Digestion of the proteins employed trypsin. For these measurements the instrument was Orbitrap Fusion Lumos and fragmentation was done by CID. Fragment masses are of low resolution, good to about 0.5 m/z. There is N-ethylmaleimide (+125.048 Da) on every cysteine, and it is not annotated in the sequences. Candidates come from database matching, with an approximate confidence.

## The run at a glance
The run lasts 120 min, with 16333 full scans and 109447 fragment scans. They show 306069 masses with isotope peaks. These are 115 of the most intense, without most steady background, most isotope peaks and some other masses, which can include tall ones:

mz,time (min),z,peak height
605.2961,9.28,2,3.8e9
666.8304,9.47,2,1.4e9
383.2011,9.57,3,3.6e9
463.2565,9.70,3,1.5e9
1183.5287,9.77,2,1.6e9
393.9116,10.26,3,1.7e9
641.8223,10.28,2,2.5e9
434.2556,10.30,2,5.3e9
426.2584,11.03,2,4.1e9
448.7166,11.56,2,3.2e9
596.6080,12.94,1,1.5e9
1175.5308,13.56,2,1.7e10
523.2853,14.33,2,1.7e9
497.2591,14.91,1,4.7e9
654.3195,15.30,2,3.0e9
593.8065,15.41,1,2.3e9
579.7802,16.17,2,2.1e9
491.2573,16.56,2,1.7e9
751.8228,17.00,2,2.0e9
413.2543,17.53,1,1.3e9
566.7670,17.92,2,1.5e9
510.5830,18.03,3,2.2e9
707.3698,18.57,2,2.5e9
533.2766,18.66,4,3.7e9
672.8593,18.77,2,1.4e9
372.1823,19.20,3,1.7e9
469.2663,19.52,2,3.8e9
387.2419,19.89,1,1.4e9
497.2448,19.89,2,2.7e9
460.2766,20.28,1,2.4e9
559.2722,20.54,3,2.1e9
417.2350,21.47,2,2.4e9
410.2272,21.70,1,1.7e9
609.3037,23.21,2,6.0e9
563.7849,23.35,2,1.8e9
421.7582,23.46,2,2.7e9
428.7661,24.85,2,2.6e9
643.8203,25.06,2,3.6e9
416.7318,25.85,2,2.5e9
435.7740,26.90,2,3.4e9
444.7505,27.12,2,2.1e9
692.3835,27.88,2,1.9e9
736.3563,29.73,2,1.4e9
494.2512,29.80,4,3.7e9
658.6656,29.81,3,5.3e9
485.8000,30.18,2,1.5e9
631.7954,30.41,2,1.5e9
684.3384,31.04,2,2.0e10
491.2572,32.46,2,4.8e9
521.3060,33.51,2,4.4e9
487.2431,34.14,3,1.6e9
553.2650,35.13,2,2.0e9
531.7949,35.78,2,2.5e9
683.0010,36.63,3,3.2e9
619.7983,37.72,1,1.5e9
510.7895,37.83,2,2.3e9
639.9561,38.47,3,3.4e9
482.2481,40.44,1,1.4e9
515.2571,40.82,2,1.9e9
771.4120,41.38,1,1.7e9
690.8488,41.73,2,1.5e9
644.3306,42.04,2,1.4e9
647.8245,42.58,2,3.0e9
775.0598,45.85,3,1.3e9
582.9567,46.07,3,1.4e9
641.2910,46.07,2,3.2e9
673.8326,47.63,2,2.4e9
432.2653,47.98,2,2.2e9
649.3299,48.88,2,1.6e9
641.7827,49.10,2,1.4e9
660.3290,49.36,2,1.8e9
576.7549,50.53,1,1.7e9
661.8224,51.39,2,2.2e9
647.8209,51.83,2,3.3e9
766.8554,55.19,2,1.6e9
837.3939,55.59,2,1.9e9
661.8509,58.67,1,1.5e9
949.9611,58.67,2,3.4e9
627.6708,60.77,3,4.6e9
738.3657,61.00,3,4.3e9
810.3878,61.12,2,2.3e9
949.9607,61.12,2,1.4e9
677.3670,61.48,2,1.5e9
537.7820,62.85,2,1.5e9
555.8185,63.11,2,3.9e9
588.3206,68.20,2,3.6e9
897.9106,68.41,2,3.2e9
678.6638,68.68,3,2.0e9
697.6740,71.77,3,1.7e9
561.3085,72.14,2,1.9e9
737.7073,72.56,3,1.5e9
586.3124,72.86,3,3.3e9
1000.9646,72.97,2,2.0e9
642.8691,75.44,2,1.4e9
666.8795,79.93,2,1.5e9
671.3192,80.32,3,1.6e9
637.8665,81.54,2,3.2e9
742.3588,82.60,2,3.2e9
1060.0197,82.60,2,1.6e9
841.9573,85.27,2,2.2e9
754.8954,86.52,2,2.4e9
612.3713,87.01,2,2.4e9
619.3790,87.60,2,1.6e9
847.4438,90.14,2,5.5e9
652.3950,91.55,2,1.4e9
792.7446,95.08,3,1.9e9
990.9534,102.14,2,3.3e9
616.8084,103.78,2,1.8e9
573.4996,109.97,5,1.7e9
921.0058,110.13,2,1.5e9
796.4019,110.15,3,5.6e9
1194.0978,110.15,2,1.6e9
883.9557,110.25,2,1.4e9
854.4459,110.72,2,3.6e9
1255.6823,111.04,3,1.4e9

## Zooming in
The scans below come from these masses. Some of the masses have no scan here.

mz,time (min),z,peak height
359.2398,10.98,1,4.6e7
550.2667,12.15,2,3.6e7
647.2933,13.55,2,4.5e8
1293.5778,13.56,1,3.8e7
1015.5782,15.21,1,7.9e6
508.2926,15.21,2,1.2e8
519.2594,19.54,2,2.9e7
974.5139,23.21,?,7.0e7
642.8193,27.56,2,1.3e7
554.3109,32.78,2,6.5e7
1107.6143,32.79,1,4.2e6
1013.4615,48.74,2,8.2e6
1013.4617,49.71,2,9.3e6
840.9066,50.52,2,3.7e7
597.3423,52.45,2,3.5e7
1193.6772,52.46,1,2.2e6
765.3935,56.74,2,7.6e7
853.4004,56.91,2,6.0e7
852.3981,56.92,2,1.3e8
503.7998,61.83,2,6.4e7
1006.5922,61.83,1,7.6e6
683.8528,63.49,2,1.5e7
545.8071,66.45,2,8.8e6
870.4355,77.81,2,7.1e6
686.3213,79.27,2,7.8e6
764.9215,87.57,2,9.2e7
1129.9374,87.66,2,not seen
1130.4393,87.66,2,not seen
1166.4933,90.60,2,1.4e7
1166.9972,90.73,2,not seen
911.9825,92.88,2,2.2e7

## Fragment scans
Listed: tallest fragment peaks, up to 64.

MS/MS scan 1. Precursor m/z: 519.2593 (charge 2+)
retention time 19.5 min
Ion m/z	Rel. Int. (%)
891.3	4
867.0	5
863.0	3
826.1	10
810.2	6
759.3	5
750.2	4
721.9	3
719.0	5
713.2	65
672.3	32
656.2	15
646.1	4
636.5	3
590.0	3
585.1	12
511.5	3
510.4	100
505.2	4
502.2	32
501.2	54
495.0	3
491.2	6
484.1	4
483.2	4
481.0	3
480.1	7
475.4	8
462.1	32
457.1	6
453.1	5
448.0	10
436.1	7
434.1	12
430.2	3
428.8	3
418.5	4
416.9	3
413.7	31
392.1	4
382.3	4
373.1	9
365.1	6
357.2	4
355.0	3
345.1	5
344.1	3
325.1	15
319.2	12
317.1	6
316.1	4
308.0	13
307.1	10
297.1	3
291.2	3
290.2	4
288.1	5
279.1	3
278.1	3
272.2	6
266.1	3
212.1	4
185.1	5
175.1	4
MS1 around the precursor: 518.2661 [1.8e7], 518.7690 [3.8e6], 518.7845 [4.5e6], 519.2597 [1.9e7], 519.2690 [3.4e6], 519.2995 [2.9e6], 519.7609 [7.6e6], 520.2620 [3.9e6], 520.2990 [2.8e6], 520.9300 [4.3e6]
Proposed sequence: NPIGAHESGR
Chance of being right: 99%
Peaks accounted for: y1 at 175.1 | y3 at 319.2 | y4 at 448.0 | y5 at 585.1 | y6 at 656.2 | y7 at 713.2 | y8 at 826.1 | y8²⁺ at 413.7 | y9²⁺ at 462.1 | b3 at 325.1 | b5 at 453.1 | y4-H2O at 430.2 | b3-H2O at 307.1 | b3-NH3 at 308.0 | b4-NH3 at 365.1 | b5-NH3 at 436.1 | a3 at 297.1 | prec-H2O²⁺ at 510.4

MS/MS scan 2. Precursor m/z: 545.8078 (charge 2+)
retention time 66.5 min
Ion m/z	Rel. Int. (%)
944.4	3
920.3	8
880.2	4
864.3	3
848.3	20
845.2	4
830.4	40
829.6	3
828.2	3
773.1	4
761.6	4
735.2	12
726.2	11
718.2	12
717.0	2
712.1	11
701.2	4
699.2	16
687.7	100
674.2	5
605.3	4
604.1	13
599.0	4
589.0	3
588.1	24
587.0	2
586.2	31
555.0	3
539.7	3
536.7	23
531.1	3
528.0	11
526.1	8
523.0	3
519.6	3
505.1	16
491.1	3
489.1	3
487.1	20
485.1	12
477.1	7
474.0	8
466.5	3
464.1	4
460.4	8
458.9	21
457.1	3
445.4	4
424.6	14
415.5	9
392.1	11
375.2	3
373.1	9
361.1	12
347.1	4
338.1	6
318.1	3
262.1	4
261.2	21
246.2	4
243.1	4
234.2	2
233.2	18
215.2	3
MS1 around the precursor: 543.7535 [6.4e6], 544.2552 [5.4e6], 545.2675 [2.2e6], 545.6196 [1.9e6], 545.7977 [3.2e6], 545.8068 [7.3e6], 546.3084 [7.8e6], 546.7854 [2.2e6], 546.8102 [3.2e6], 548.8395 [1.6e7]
Proposed sequence: LFMIVNPTR
Chance of being right: 99%
Peaks accounted for: y3 at 373.1 | y4 at 487.1 | y5 at 586.2 | y6 at 699.2 | y7 at 830.4 | y7²⁺ at 415.5 | y8²⁺ at 489.1 | b3 at 392.1 | b4 at 505.1 | b5 at 604.1 | b6 at 718.2 | b2-H2O at 243.1 | b6-NH3 at 701.2 | prec-H2O²⁺ at 536.7 | y5 M+1 at 587.0

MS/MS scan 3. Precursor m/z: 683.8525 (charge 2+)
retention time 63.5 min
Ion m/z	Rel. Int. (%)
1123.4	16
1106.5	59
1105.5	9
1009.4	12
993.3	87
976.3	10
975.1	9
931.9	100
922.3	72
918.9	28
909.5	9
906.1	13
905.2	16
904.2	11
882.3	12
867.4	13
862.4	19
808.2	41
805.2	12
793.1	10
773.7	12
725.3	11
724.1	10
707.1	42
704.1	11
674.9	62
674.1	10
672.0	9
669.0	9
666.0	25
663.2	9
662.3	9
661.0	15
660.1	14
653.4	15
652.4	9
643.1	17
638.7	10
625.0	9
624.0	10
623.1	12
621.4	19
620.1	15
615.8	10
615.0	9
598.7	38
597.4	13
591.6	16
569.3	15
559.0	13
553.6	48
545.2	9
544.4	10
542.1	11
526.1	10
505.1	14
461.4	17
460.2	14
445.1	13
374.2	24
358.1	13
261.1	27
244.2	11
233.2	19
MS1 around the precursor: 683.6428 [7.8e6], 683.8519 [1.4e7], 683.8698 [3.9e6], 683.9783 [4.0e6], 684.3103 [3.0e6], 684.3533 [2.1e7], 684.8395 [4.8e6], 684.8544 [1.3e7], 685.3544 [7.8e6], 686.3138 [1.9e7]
Proposed sequence: FLIANTSDFNPK
Chance of being right: 99%
Peaks accounted for: y2 at 244.2 | y3 at 358.1 | y4 at 505.1 | y5 at 620.1 | y6 at 707.1 | y7 at 808.2 | y8 at 922.3 | y9 at 993.3 | y10 at 1106.5 | y10²⁺ at 553.6 | b2 at 261.1 | b3 at 374.2 | b4 at 445.1 | b6 at 660.1 | b8 at 862.4 | b9 at 1009.4 | b10 at 1123.4 | y9-NH3 at 976.3 | b5-NH3 at 542.1 | b10-H2O at 1105.5 | a2 at 233.2 | prec-H2O²⁺ at 674.9

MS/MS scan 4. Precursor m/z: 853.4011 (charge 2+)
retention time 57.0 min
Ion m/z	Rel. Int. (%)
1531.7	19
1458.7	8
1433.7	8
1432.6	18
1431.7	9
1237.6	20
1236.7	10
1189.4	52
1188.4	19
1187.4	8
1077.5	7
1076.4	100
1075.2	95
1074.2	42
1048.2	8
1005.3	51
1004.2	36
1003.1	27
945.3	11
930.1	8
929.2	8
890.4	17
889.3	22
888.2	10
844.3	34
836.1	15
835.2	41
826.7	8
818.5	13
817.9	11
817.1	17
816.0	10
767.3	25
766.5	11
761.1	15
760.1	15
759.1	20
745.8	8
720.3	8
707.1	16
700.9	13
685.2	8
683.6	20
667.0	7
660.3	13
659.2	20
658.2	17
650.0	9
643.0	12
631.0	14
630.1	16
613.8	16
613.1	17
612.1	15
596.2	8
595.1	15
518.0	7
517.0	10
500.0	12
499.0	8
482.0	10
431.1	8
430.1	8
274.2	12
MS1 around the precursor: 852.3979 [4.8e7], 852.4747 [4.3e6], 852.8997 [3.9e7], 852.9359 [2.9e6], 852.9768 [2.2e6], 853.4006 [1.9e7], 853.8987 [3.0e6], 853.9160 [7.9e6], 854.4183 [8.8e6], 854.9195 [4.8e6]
Proposed sequence: TATNEIADETCGVVR with an M+2 precursor
Chance of being right: 99%
Peaks accounted for: y4 at 430.1 | y5 at 658.2 | y6 at 759.1 | y7 at 888.2 | y8 at 1003.1 | y9 at 1074.2 | y10 at 1187.4 | y13 at 1531.7 | y13²⁺ at 766.5 | b5 at 517.0 | b6 at 630.1 | b8 at 816.0 | b9 at 945.3 | b5-H2O at 499.0 | b5-NH3 at 500.0 | b6-H2O at 612.1 | b6-NH3 at 613.1 | y2 or b3 at 274.2 | prec-NH3²⁺ at 844.3

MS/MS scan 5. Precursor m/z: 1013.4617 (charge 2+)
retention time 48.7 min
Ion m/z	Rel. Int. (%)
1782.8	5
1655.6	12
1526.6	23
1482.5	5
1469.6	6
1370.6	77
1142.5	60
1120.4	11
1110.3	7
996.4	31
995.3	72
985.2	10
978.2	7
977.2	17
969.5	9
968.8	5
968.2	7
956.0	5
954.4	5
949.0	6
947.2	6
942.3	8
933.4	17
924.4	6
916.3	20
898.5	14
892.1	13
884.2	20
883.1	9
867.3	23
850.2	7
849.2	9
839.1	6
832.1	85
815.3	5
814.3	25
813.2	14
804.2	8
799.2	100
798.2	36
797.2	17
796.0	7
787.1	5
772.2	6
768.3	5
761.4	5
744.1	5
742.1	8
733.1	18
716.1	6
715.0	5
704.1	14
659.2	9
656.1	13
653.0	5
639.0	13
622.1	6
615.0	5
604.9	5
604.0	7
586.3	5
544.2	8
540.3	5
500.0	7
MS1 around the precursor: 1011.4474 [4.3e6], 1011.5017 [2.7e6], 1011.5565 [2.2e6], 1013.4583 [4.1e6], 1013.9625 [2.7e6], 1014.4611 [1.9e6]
Proposed sequence: NQQEGVCPEGSIDNSPVK
Chance of being right: 99%
Peaks accounted for: y5 at 544.2 | y6 at 659.2 | y7 at 772.2 | y9 at 916.3 | y11 at 1142.5 | y12 at 1370.6 | y13 at 1469.6 | y14 at 1526.6 | y15 at 1655.6 | y16²⁺ at 892.1 | b4 at 500.0 | b6 at 656.1 | b7 at 884.2 | b9 at 1110.3 | b13 at 1482.5 | b7-NH3 at 867.3

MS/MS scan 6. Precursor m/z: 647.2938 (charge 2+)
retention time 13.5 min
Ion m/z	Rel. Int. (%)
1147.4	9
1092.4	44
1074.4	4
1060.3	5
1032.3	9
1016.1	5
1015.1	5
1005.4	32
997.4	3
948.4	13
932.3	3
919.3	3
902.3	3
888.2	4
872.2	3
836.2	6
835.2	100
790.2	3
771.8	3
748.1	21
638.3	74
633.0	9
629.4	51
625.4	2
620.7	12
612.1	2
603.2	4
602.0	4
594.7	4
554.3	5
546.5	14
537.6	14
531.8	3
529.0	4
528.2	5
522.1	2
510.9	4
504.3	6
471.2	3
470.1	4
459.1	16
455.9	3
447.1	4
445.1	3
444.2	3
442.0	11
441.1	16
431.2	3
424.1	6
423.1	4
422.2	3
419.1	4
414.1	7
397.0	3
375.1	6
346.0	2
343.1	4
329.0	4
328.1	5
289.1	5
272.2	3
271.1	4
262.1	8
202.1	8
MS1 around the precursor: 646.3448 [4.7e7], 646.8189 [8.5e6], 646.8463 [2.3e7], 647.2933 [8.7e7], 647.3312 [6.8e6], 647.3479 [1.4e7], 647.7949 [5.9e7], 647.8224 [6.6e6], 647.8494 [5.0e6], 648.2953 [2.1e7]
Proposed sequence: SNSGLSDEEIDK
Chance of being right: 99%
Peaks accounted for: y2 at 262.1 | y3 at 375.1 | y4 at 504.3 | y5 at 633.0 | y6 at 748.1 | y7 at 835.2 | y8 at 948.4 | y9 at 1005.4 | y10 at 1092.4 | b2 at 202.1 | b3 at 289.1 | b4 at 346.0 | b5 at 459.1 | b8 at 790.2 | b9 at 919.3 | b10 at 1032.3 | b11 at 1147.4 | y10-H2O at 1074.4 | y10-H2O²⁺ at 537.6 | b3-H2O at 271.1 | b4-H2O at 328.1 | b5-H2O at 441.1 | b6-H2O at 528.2 | b9-NH3 at 902.3 | a5 at 431.2 | y10²⁺ or b6 at 546.5 | prec-H2O²⁺ at 638.3 | y7 M+1 at 836.2

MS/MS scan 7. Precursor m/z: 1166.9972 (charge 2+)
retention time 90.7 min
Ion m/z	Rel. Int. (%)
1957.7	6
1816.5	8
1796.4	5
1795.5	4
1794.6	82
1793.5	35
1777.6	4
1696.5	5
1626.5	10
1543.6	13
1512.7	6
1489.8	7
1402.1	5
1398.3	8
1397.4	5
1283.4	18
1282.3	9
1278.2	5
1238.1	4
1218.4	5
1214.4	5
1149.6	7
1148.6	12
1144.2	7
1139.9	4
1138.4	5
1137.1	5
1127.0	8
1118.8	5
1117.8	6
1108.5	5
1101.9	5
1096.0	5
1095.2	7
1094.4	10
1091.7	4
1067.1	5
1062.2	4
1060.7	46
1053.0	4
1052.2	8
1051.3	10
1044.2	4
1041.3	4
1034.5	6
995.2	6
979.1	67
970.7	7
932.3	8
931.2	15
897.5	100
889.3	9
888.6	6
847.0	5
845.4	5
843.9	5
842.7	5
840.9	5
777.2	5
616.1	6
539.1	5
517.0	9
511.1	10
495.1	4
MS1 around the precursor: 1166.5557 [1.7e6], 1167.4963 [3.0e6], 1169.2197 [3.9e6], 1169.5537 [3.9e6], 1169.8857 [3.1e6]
Proposed sequence: LVYYPANN[+0.9840]DGMYSCVGCGR
Chance of being right: 40%
Alternatives: LVYYPANNDGMYSCVGCGR with an M+1 precursor (prob. 35%); LVYYPAN[+0.9840]NDGMYSCVGCGR (prob. 10%)
Peaks accounted for, assuming the first: y4 at 517.0 | y5 at 616.1 | y7 at 931.2 | y8 at 1094.4 | y10 at 1282.3 | y11 at 1397.4 | y13 at 1626.5 | y15 at 1794.6 | y15²⁺ at 897.5 | y16 at 1957.7 | y16²⁺ at 979.1 | y17²⁺ at 1060.7 | b4 at 539.1 | b9 at 1051.3 | b10 at 1108.5 | b15 at 1816.5 | y15-NH3 at 1777.6 | a4 at 511.1 | y15-H2O²⁺ or y15-NH3²⁺ at 889.3 | y7 M+1 at 932.3 | b9 M+1 at 1052.2 | y15 M+1 at 1795.5

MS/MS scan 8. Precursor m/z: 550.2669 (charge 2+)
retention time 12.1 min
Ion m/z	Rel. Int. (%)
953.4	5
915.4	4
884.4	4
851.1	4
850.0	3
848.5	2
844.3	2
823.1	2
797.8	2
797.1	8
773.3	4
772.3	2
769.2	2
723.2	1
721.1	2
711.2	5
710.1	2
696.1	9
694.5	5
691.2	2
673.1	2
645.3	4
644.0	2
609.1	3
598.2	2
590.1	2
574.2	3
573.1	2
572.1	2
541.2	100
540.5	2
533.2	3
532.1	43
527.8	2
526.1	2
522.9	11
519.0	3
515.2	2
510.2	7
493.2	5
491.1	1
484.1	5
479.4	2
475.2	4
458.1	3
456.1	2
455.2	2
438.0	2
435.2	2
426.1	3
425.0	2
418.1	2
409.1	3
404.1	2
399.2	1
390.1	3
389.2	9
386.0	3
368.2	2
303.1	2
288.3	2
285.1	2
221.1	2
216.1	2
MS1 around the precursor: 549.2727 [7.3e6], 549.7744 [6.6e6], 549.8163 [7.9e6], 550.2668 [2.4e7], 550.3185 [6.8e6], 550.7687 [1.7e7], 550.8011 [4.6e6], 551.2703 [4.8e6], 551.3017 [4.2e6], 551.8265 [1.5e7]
Proposed sequence: GGTSTSVTFDK
Chance of being right: 99%
Peaks accounted for: y3 at 409.1 | y4 at 510.2 | y8 at 884.4 | b7 at 590.1 | b10 at 953.4 | b5-H2O at 386.0 | prec-H2O²⁺ at 541.2

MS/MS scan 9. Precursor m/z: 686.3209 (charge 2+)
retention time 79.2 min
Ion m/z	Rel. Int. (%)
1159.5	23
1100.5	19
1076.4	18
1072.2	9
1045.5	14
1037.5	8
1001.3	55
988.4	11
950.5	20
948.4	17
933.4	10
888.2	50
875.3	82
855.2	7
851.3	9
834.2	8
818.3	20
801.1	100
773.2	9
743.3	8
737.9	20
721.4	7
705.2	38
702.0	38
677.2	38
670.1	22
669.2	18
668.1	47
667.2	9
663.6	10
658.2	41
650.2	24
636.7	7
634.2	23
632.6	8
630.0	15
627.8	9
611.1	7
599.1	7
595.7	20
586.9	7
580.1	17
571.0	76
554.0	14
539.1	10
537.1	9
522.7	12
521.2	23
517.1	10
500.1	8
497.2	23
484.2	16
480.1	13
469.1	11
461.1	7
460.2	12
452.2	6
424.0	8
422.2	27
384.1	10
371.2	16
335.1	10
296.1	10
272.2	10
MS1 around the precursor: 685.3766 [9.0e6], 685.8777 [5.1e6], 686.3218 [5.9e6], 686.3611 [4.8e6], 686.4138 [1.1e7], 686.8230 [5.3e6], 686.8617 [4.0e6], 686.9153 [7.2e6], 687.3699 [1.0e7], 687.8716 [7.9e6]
Proposed sequence: DRDIAMVFQNY
Chance of being right: 99%
Peaks accounted for: y3 at 424.0 | y5 at 670.1 | y6 at 801.1 | y9 at 1100.5 | b4 at 500.1 | b6 at 702.0 | b8 at 948.4 | b9 at 1076.4 | y7-NH3 at 855.2 | b5-NH3 or y4-NH3 at 554.0 | y4 or b5 at 571.0 | prec-H2O²⁺ at 677.2

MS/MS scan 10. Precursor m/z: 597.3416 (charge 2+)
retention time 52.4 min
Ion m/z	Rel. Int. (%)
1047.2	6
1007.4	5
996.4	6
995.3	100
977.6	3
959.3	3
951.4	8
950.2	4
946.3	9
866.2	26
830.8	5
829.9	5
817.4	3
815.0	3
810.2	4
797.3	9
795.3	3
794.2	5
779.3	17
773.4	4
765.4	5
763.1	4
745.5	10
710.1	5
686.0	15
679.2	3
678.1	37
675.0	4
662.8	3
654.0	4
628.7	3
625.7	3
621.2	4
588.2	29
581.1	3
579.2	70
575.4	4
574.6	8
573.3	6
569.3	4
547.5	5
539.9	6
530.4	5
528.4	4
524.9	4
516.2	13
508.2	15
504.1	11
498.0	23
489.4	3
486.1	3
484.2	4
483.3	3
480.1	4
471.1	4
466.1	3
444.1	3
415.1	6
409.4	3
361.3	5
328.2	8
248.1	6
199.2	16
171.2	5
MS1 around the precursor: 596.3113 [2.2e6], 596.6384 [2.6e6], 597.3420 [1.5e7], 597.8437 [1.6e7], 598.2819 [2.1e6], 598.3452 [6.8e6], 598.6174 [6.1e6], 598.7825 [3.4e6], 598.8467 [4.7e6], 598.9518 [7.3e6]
Proposed sequence: VVESTGLFLTK
Chance of being right: 99%
Peaks accounted for: y2 at 248.1 | y3 at 361.3 | y4 at 508.2 | y5 at 621.2 | y6 at 678.1 | y7 at 779.3 | y8 at 866.2 | y9 at 995.3 | b2 at 199.2 | b3 at 328.2 | b4 at 415.1 | b5 at 516.2 | b6 at 573.3 | b7 at 686.0 | b9 at 946.3 | b5-H2O or y9²⁺ at 498.0 | prec-H2O²⁺ at 588.2 | y6 M+1 at 679.2 | y9 M+1 at 996.4

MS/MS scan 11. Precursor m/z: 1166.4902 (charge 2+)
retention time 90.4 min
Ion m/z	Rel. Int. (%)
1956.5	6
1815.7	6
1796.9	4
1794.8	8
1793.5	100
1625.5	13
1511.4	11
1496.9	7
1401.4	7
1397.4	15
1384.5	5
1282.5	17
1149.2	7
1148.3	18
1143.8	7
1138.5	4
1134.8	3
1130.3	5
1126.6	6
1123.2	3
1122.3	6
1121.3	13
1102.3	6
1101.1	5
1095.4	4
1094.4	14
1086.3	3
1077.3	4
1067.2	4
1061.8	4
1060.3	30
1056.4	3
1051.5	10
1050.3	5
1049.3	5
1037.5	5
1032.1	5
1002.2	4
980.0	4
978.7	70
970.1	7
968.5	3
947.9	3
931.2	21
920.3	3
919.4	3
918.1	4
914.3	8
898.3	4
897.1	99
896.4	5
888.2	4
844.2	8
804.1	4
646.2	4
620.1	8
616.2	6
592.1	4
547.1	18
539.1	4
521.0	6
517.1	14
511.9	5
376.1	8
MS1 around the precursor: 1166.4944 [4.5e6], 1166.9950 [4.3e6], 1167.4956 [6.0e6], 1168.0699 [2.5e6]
Proposed sequence: LVYYPANNDGMYSCVGCGR
Chance of being right: 99%
Peaks accounted for: y4 at 517.1 | y5 at 616.2 | y6 at 844.2 | y7 at 931.2 | y8 at 1094.4 | y10 at 1282.5 | y11 at 1397.4 | y12 at 1511.4 | y13 at 1625.5 | y15 at 1793.5 | y15²⁺ at 897.1 | y16 at 1956.5 | y16²⁺ at 978.7 | y17²⁺ at 1060.3 | b3 at 376.1 | b4 at 539.1 | b9 at 1050.3 | b12 at 1401.4 | b15 at 1815.7 | y7-NH3 at 914.3 | y8-NH3 at 1077.3 | y15-H2O²⁺ at 888.2 | y17-H2O²⁺ at 1051.5 | b4-H2O at 521.0 | b12-NH3 at 1384.5 | y8 M+1 at 1095.4

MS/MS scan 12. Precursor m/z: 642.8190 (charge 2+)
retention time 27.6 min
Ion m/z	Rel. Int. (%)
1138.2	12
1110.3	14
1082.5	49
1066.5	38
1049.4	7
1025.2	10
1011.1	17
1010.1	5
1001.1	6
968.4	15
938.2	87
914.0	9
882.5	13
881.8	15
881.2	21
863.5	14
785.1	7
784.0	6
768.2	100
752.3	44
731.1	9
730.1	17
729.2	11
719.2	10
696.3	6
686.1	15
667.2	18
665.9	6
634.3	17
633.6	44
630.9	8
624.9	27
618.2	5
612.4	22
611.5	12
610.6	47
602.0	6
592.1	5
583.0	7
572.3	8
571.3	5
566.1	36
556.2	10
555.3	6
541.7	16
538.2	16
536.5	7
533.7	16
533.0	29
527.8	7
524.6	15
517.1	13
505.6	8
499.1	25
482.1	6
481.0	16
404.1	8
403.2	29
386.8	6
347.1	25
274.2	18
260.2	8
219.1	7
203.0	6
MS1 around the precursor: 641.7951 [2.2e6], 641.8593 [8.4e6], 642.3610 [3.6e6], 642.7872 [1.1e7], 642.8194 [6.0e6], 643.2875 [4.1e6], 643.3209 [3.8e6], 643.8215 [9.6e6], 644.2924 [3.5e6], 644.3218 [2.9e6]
Proposed sequence: TTNSITEYDIK
Chance of being right: 99%
Peaks accounted for: y2 at 260.2 | y4 at 538.2 | y5 at 667.2 | y6 at 768.2 | y7 at 881.2 | y8 at 968.4 | y9 at 1082.5 | y9²⁺ at 541.7 | y10²⁺ at 592.1 | b2 at 203.0 | b5 at 517.1 | b6 at 618.2 | b9 at 1025.2 | b10 at 1138.2 | b5-H2O at 499.1 | b7-H2O at 729.2 | b7-NH3 at 730.1 | prec-H2O²⁺ at 633.6 | b7-NH3 M+1 at 731.1

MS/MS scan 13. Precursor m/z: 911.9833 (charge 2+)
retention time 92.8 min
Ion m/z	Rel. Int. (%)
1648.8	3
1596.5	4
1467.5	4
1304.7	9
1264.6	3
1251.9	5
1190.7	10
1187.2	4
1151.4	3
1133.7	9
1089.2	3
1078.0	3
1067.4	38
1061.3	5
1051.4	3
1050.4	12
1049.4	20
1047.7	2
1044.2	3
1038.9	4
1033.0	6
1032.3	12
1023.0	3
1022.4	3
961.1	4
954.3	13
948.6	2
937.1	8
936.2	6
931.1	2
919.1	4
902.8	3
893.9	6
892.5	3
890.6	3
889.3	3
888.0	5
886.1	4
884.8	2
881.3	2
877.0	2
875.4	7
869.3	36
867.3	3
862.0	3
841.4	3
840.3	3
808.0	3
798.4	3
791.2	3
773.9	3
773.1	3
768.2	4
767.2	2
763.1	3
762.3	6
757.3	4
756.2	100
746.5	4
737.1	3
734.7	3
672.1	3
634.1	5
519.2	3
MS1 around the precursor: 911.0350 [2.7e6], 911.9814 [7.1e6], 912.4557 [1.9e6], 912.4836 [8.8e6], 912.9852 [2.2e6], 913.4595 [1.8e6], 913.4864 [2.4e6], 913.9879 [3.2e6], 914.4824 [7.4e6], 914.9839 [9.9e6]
Proposed sequence: IIEYNGTYIPEEIIR
Chance of being right: 99%
Peaks accounted for: y6 at 756.2 | y7 at 869.3 | y8 at 1032.3 | y9 at 1133.7 | y10 at 1190.7 | y11 at 1304.7 | y12 at 1467.5 | y13 at 1596.5 | b4 at 519.2 | b7 at 791.2 | b8 at 954.3 | b9 at 1067.4 | b14 at 1648.8 | b6-H2O at 672.1 | b9-H2O at 1049.4 | y6 M+1 at 757.3

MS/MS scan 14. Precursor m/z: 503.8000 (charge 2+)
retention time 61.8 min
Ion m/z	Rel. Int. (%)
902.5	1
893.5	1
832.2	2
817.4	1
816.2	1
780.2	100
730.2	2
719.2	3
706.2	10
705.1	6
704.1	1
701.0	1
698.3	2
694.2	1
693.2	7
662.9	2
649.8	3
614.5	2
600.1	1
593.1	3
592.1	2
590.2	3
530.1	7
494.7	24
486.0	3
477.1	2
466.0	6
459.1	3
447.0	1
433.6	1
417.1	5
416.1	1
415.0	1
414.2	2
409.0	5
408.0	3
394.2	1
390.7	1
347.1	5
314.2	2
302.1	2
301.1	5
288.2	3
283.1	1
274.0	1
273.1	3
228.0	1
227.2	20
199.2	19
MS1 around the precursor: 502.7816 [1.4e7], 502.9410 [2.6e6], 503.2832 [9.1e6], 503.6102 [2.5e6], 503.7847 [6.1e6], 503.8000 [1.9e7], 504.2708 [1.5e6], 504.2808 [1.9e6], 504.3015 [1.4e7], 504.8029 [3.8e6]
Proposed sequence: LISYLEIR
Chance of being right: 99%
Peaks accounted for: y3 at 417.1 | y4 at 530.1 | y5 at 693.2 | y5²⁺ at 347.1 | y6 at 780.2 | b2 at 227.2 | b4 at 477.1 | b5 at 590.2 | b6 at 719.2 | b4-H2O at 459.1 | a2 at 199.2 | prec-H2O²⁺ at 494.7 | y5 M+1 at 694.2

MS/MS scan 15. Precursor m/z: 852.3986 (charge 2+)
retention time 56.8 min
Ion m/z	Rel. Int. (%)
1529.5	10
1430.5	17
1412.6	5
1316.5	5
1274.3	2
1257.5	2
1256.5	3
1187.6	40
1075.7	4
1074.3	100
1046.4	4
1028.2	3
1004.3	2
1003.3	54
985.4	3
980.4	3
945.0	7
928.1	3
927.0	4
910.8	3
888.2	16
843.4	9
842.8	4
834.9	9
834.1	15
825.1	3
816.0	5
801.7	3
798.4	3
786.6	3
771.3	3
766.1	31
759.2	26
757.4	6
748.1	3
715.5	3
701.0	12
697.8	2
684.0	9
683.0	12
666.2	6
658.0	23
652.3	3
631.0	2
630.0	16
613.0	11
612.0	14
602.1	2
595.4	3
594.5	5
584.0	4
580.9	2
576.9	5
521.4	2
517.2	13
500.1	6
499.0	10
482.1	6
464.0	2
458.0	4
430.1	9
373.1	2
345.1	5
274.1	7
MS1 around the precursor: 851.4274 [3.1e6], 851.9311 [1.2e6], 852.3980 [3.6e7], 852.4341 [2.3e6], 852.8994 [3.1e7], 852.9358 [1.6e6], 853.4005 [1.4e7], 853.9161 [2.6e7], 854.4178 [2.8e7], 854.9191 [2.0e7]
Proposed sequence: TATNEIADETCGVVR
Chance of being right: 99%
Peaks accounted for: y3 at 373.1 | y4 at 430.1 | y5 at 658.0 | y6 at 759.2 | y7 at 888.2 | y8 at 1003.3 | y9 at 1074.3 | y10 at 1187.6 | y11 at 1316.5 | y13²⁺ at 766.1 | y14²⁺ at 801.7 | b5 at 517.2 | b6 at 630.0 | b7 at 701.0 | b8 at 816.0 | b10 at 1046.4 | b11 at 1274.3 | b14 at 1529.5 | b5-H2O at 499.0 | b6-H2O at 612.0 | b7-H2O at 683.0 | b8-H2O at 798.4 | b10-H2O at 1028.2 | b11-H2O at 1256.5 | a6 at 602.1 | y12 or b13 at 1430.5 | prec-H2O²⁺ at 843.4 | b6 M+1 at 631.0 | y8 M+1 at 1004.3

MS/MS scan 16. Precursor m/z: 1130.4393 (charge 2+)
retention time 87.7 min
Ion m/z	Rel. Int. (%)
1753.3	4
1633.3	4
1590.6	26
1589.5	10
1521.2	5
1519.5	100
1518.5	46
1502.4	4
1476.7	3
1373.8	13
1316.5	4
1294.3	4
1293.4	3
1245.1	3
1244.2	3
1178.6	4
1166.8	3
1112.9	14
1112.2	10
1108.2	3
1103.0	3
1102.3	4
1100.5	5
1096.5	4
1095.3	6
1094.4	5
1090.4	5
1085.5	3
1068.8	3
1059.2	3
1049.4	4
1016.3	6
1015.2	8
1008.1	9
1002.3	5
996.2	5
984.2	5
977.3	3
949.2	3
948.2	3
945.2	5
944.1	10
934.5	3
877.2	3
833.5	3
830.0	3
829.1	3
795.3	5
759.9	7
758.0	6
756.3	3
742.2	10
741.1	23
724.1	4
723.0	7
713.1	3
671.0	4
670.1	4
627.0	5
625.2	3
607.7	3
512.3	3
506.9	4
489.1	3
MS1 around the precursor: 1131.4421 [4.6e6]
Proposed sequence: DEFDYAPQDYADAMDSYDK with an M+1 precursor
Chance of being right: 98%
Peaks accounted for: y5 at 627.0 | y6 at 758.0 | y7 at 829.1 | y8 at 944.1 | y9 at 1015.2 | y11 at 1293.4 | y13 at 1518.5 | y14 at 1589.5 | y14²⁺ at 795.3 | y17²⁺ at 1008.1 | b4 at 506.9 | b5 at 670.1 | b6 at 741.1 | b10 at 1244.2 | b4-H2O at 489.1 | b6-H2O at 723.0 | b8-H2O at 948.2 | b8-NH3 at 949.2 | a6 at 713.1 | b6 M+1 at 742.2 | y8 M+1 at 945.2 | y9 M+1 at 1016.3 | b10 M+1 at 1245.1

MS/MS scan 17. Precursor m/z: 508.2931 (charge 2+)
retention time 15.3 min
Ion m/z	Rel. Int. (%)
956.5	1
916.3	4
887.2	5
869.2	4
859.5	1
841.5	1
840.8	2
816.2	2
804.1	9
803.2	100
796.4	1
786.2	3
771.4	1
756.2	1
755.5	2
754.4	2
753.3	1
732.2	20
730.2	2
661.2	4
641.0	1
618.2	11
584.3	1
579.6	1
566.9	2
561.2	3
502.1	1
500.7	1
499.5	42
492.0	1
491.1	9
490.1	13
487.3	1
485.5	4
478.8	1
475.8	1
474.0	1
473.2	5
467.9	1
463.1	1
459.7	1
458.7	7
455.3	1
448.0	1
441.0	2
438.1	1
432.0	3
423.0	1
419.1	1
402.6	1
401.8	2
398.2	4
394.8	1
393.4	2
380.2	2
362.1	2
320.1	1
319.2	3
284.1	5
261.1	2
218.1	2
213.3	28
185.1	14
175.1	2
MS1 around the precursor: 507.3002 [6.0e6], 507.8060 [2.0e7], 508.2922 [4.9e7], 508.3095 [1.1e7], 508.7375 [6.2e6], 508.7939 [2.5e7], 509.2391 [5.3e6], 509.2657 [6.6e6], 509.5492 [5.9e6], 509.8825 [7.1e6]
Proposed sequence: VLANGELTAK
Chance of being right: 99%
Peaks accounted for: y2 at 218.1 | y3 at 319.2 | y4 at 432.0 | y5 at 561.2 | y6 at 618.2 | y7 at 732.2 | y8 at 803.2 | y9 at 916.3 | y9²⁺ at 458.7 | b2 at 213.3 | b3 at 284.1 | b4 at 398.2 | b9 at 869.2 | y8-NH3 at 786.2 | a2 at 185.1 | prec-H2O²⁺ at 499.5 | y8 M+1 at 804.1

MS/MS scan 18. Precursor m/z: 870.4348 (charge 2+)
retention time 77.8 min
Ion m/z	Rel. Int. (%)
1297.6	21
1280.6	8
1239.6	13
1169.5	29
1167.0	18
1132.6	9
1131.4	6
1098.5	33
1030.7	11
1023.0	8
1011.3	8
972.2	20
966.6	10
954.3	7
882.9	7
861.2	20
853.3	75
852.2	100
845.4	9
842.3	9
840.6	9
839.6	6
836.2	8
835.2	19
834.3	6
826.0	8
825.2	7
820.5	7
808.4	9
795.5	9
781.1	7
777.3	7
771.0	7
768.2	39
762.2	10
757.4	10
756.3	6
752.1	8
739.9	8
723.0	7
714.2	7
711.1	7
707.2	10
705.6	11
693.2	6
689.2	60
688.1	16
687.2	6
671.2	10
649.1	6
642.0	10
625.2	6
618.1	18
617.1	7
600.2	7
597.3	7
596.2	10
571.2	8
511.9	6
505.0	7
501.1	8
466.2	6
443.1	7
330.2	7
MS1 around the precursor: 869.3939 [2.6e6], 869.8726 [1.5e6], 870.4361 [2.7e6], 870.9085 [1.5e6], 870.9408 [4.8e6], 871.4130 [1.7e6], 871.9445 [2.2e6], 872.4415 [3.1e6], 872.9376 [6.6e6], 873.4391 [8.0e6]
Proposed sequence: SELIQASQDPAVTHLM
Chance of being right: 99%
Peaks accounted for: y4 at 501.1 | y5 at 600.2 | y6 at 671.2 | y7 at 768.2 | y9 at 1011.3 | y10 at 1098.5 | y11 at 1169.5 | y12 at 1297.6 | y13²⁺ at 705.6 | y14²⁺ at 762.2 | b3 at 330.2 | b4 at 443.1 | b5 at 571.2 | b6 at 642.0 | b9 at 972.2 | b12 at 1239.6 | y12-NH3 at 1280.6 | b6-NH3 at 625.2 | b9-H2O at 954.3 | prec-H2O²⁺ at 861.2

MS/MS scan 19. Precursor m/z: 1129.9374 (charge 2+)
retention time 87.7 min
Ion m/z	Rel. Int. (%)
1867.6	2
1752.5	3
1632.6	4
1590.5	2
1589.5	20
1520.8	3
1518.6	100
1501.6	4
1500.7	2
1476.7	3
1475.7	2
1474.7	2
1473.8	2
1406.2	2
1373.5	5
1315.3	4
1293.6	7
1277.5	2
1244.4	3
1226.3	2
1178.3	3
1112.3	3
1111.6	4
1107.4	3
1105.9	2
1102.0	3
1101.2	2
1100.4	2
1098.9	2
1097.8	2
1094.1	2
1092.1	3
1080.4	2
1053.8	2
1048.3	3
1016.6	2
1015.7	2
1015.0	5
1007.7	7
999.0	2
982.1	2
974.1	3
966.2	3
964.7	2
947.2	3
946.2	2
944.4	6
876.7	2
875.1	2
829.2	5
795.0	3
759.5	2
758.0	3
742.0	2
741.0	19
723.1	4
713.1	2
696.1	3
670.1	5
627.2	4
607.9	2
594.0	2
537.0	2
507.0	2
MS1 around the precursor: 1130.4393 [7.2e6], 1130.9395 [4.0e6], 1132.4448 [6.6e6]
Proposed sequence: DEFDYAPQDYADAMDSYDK
Chance of being right: 99%
Peaks accounted for: y5 at 627.2 | y6 at 758.0 | y7 at 829.2 | y8 at 944.4 | y10 at 1178.3 | y11 at 1293.6 | y13 at 1518.6 | y14 at 1589.5 | y15 at 1752.5 | y15²⁺ at 876.7 | y16 at 1867.6 | b4 at 507.0 | b5 at 670.1 | b6 at 741.0 | b8 at 966.2 | b10 at 1244.4 | b11 at 1315.3 | b14 at 1632.6 | b6-H2O at 723.1 | b10-H2O at 1226.3 | b6 M+1 at 742.0 | y14 M+1 at 1590.5

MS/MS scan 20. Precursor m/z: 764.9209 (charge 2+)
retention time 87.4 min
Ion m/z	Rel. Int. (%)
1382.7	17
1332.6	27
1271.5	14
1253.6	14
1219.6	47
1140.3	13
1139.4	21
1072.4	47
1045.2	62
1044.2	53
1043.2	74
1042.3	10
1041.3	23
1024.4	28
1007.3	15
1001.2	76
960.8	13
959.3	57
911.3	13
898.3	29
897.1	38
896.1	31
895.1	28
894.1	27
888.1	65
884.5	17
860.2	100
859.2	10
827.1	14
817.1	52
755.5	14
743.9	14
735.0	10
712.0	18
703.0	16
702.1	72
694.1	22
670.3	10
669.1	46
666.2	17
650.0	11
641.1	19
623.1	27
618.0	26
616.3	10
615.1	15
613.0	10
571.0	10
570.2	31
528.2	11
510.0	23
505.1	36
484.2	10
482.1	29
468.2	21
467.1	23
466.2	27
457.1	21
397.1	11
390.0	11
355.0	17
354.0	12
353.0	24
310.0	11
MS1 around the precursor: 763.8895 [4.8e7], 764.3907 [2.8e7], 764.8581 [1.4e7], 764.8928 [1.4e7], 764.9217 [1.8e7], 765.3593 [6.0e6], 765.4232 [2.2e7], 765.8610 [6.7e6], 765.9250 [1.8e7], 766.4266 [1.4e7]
Proposed sequence: PVIFLVNQLDNEK
Chance of being right: 99%
Peaks accounted for: y3 at 390.0 | y4 at 505.1 | y5 at 618.0 | y7 at 860.2 | y8 at 959.3 | y9 at 1072.4 | y10 at 1219.6 | y11 at 1332.6 | b3 at 310.0 | b4 at 457.1 | b5 at 570.2 | b6 at 669.1 | b8 at 911.3 | b9 at 1024.4 | b10 at 1139.4 | b11 at 1253.6 | b12 at 1382.7 | b9-NH3 at 1007.3 | b5 M+1 at 571.0 | b6 M+1 at 670.3 | b10 M+1 at 1140.3

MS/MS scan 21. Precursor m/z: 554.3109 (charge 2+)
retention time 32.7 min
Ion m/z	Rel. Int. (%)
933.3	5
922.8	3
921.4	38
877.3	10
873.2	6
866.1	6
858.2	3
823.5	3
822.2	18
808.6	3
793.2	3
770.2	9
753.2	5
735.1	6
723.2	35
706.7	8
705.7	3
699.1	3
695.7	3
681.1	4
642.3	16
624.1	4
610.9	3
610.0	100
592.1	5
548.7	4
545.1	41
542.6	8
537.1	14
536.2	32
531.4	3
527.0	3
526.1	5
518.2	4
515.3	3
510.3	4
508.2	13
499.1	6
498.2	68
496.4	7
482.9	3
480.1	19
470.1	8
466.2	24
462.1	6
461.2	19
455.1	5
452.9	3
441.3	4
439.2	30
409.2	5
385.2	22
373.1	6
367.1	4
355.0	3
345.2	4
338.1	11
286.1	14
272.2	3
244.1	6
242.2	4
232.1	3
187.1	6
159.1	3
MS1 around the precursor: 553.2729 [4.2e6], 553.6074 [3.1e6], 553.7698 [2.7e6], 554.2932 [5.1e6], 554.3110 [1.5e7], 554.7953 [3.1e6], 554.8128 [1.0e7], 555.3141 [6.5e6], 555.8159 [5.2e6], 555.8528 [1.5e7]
Proposed sequence: SVVVLGSGAYR
Chance of being right: 99%
Peaks accounted for: y2 at 338.1 | y3 at 409.2 | y4 at 466.2 | y6 at 610.0 | y7 at 723.2 | y8 at 822.2 | y9 at 921.4 | y9²⁺ at 461.2 | b2 at 187.1 | b3 at 286.1 | b4 at 385.2 | b5 at 498.2 | b7 at 642.3 | b9 at 770.2 | b10 at 933.3 | y6-H2O at 592.1 | b4-H2O at 367.1 | b5-H2O at 480.1 | b7-H2O at 624.1 | a2 at 159.1 | a5 at 470.1 | prec-H2O²⁺ at 545.1 | b5 M+1 at 499.1 | y6 M+1 at 610.9

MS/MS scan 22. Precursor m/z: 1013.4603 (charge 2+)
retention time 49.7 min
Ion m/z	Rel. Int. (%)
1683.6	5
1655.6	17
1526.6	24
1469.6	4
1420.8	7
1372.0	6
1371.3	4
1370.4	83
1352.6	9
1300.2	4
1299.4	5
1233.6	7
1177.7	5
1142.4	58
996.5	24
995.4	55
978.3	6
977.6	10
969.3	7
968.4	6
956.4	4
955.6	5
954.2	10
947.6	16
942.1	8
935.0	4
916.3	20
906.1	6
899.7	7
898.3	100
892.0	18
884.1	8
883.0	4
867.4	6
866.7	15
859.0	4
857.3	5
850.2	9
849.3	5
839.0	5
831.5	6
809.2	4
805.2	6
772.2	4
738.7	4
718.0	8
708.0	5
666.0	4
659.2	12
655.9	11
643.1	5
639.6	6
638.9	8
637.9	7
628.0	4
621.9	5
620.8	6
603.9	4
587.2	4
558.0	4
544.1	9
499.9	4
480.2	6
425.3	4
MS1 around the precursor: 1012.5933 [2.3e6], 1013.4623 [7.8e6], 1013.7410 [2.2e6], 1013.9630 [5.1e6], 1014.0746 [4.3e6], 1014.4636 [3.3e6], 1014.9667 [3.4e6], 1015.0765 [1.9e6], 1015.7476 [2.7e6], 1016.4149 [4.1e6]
The same precursor as scan 5. The peaks in common include scan 5's y6, y7, y9, y11, y12, y13, y14 and y15.
Proposed sequence: NQQEGVCPEGSIDNSPVK
Chance of being right: 99%
Peaks accounted for: y5 at 544.1 | y6 at 659.2 | y7 at 772.2 | y9 at 916.3 | y11 at 1142.4 | y12 at 1370.4 | y13 at 1469.6 | y14 at 1526.6 | y15 at 1655.6 | b7 at 884.1 | b15 at 1683.6 | y9-H2O at 898.3 | y17-H2O²⁺ at 947.6 | y12 M+1 at 1371.3

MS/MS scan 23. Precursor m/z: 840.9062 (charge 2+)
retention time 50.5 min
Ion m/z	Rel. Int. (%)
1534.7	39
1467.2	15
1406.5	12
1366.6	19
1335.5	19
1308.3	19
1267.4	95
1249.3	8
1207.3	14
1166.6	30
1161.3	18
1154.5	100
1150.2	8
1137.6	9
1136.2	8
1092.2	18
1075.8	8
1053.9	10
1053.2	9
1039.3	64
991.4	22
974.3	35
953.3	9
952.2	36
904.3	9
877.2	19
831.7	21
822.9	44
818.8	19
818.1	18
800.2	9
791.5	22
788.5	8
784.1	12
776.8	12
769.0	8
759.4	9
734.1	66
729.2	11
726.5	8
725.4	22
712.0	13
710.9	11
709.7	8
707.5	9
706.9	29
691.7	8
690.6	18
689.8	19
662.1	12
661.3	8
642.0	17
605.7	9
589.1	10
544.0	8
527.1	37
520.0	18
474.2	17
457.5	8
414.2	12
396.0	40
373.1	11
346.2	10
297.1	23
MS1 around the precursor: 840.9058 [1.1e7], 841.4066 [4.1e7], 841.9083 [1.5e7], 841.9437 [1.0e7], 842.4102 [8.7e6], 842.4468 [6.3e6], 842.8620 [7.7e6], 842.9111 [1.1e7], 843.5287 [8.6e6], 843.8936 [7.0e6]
Proposed sequence: NVTVIDSDFTDQAQK
Chance of being right: 99%
Peaks accounted for: y3 at 346.2 | y4 at 474.2 | y5 at 589.1 | y8 at 952.2 | y9 at 1039.3 | y10 at 1154.5 | y11 at 1267.4 | y12 at 1366.6 | y13²⁺ at 734.1 | y14²⁺ at 784.1 | b4 at 414.2 | b5 at 527.1 | b6 at 642.0 | b7 at 729.2 | b9 at 991.4 | b11 at 1207.3 | b12 at 1335.5 | b13 at 1406.5 | b14 at 1534.7 | y10-H2O at 1136.2 | b3-H2O at 297.1 | b4-H2O at 396.0 | b9-NH3 at 974.3 | prec-H2O²⁺ at 831.7 | y8 M+1 at 953.3

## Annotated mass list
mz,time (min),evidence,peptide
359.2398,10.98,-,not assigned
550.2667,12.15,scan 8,GGTSTSVTFDK
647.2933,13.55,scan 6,SNSGLSDEEIDK
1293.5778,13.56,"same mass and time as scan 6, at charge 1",SNSGLSDEEIDK
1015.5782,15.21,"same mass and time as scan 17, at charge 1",VLANGELTAK
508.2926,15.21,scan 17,VLANGELTAK
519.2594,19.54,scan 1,NPIGAHESGR
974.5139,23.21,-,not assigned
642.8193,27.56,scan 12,TTNSITEYDIK
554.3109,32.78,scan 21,SVVVLGSGAYR
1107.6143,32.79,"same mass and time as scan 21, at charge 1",SVVVLGSGAYR
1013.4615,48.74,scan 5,NQQEGVCPEGSIDNSPVK
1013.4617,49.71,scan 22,NQQEGVCPEGSIDNSPVK
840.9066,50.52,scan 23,NVTVIDSDFTDQAQK
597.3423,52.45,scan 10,VVESTGLFLTK
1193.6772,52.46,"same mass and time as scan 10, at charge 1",VVESTGLFLTK
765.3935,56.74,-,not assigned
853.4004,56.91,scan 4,TATNEIADETCGVVR with an M+2 precursor
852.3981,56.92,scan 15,TATNEIADETCGVVR
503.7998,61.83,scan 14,LISYLEIR
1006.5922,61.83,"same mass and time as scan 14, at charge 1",LISYLEIR
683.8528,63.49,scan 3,FLIANTSDFNPK
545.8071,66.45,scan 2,LFMIVNPTR
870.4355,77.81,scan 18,SELIQASQDPAVTHLM
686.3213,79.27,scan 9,DRDIAMVFQNY
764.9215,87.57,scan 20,PVIFLVNQLDNEK
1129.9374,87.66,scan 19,DEFDYAPQDYADAMDSYDK
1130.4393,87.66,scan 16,DEFDYAPQDYADAMDSYDK with an M+1 precursor
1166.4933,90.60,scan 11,LVYYPANNDGMYSCVGCGR
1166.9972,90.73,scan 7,LVYYPANN[+0.9840]DGMYSCVGCGR (uncertain)
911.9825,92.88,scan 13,IIEYNGTYIPEEIIR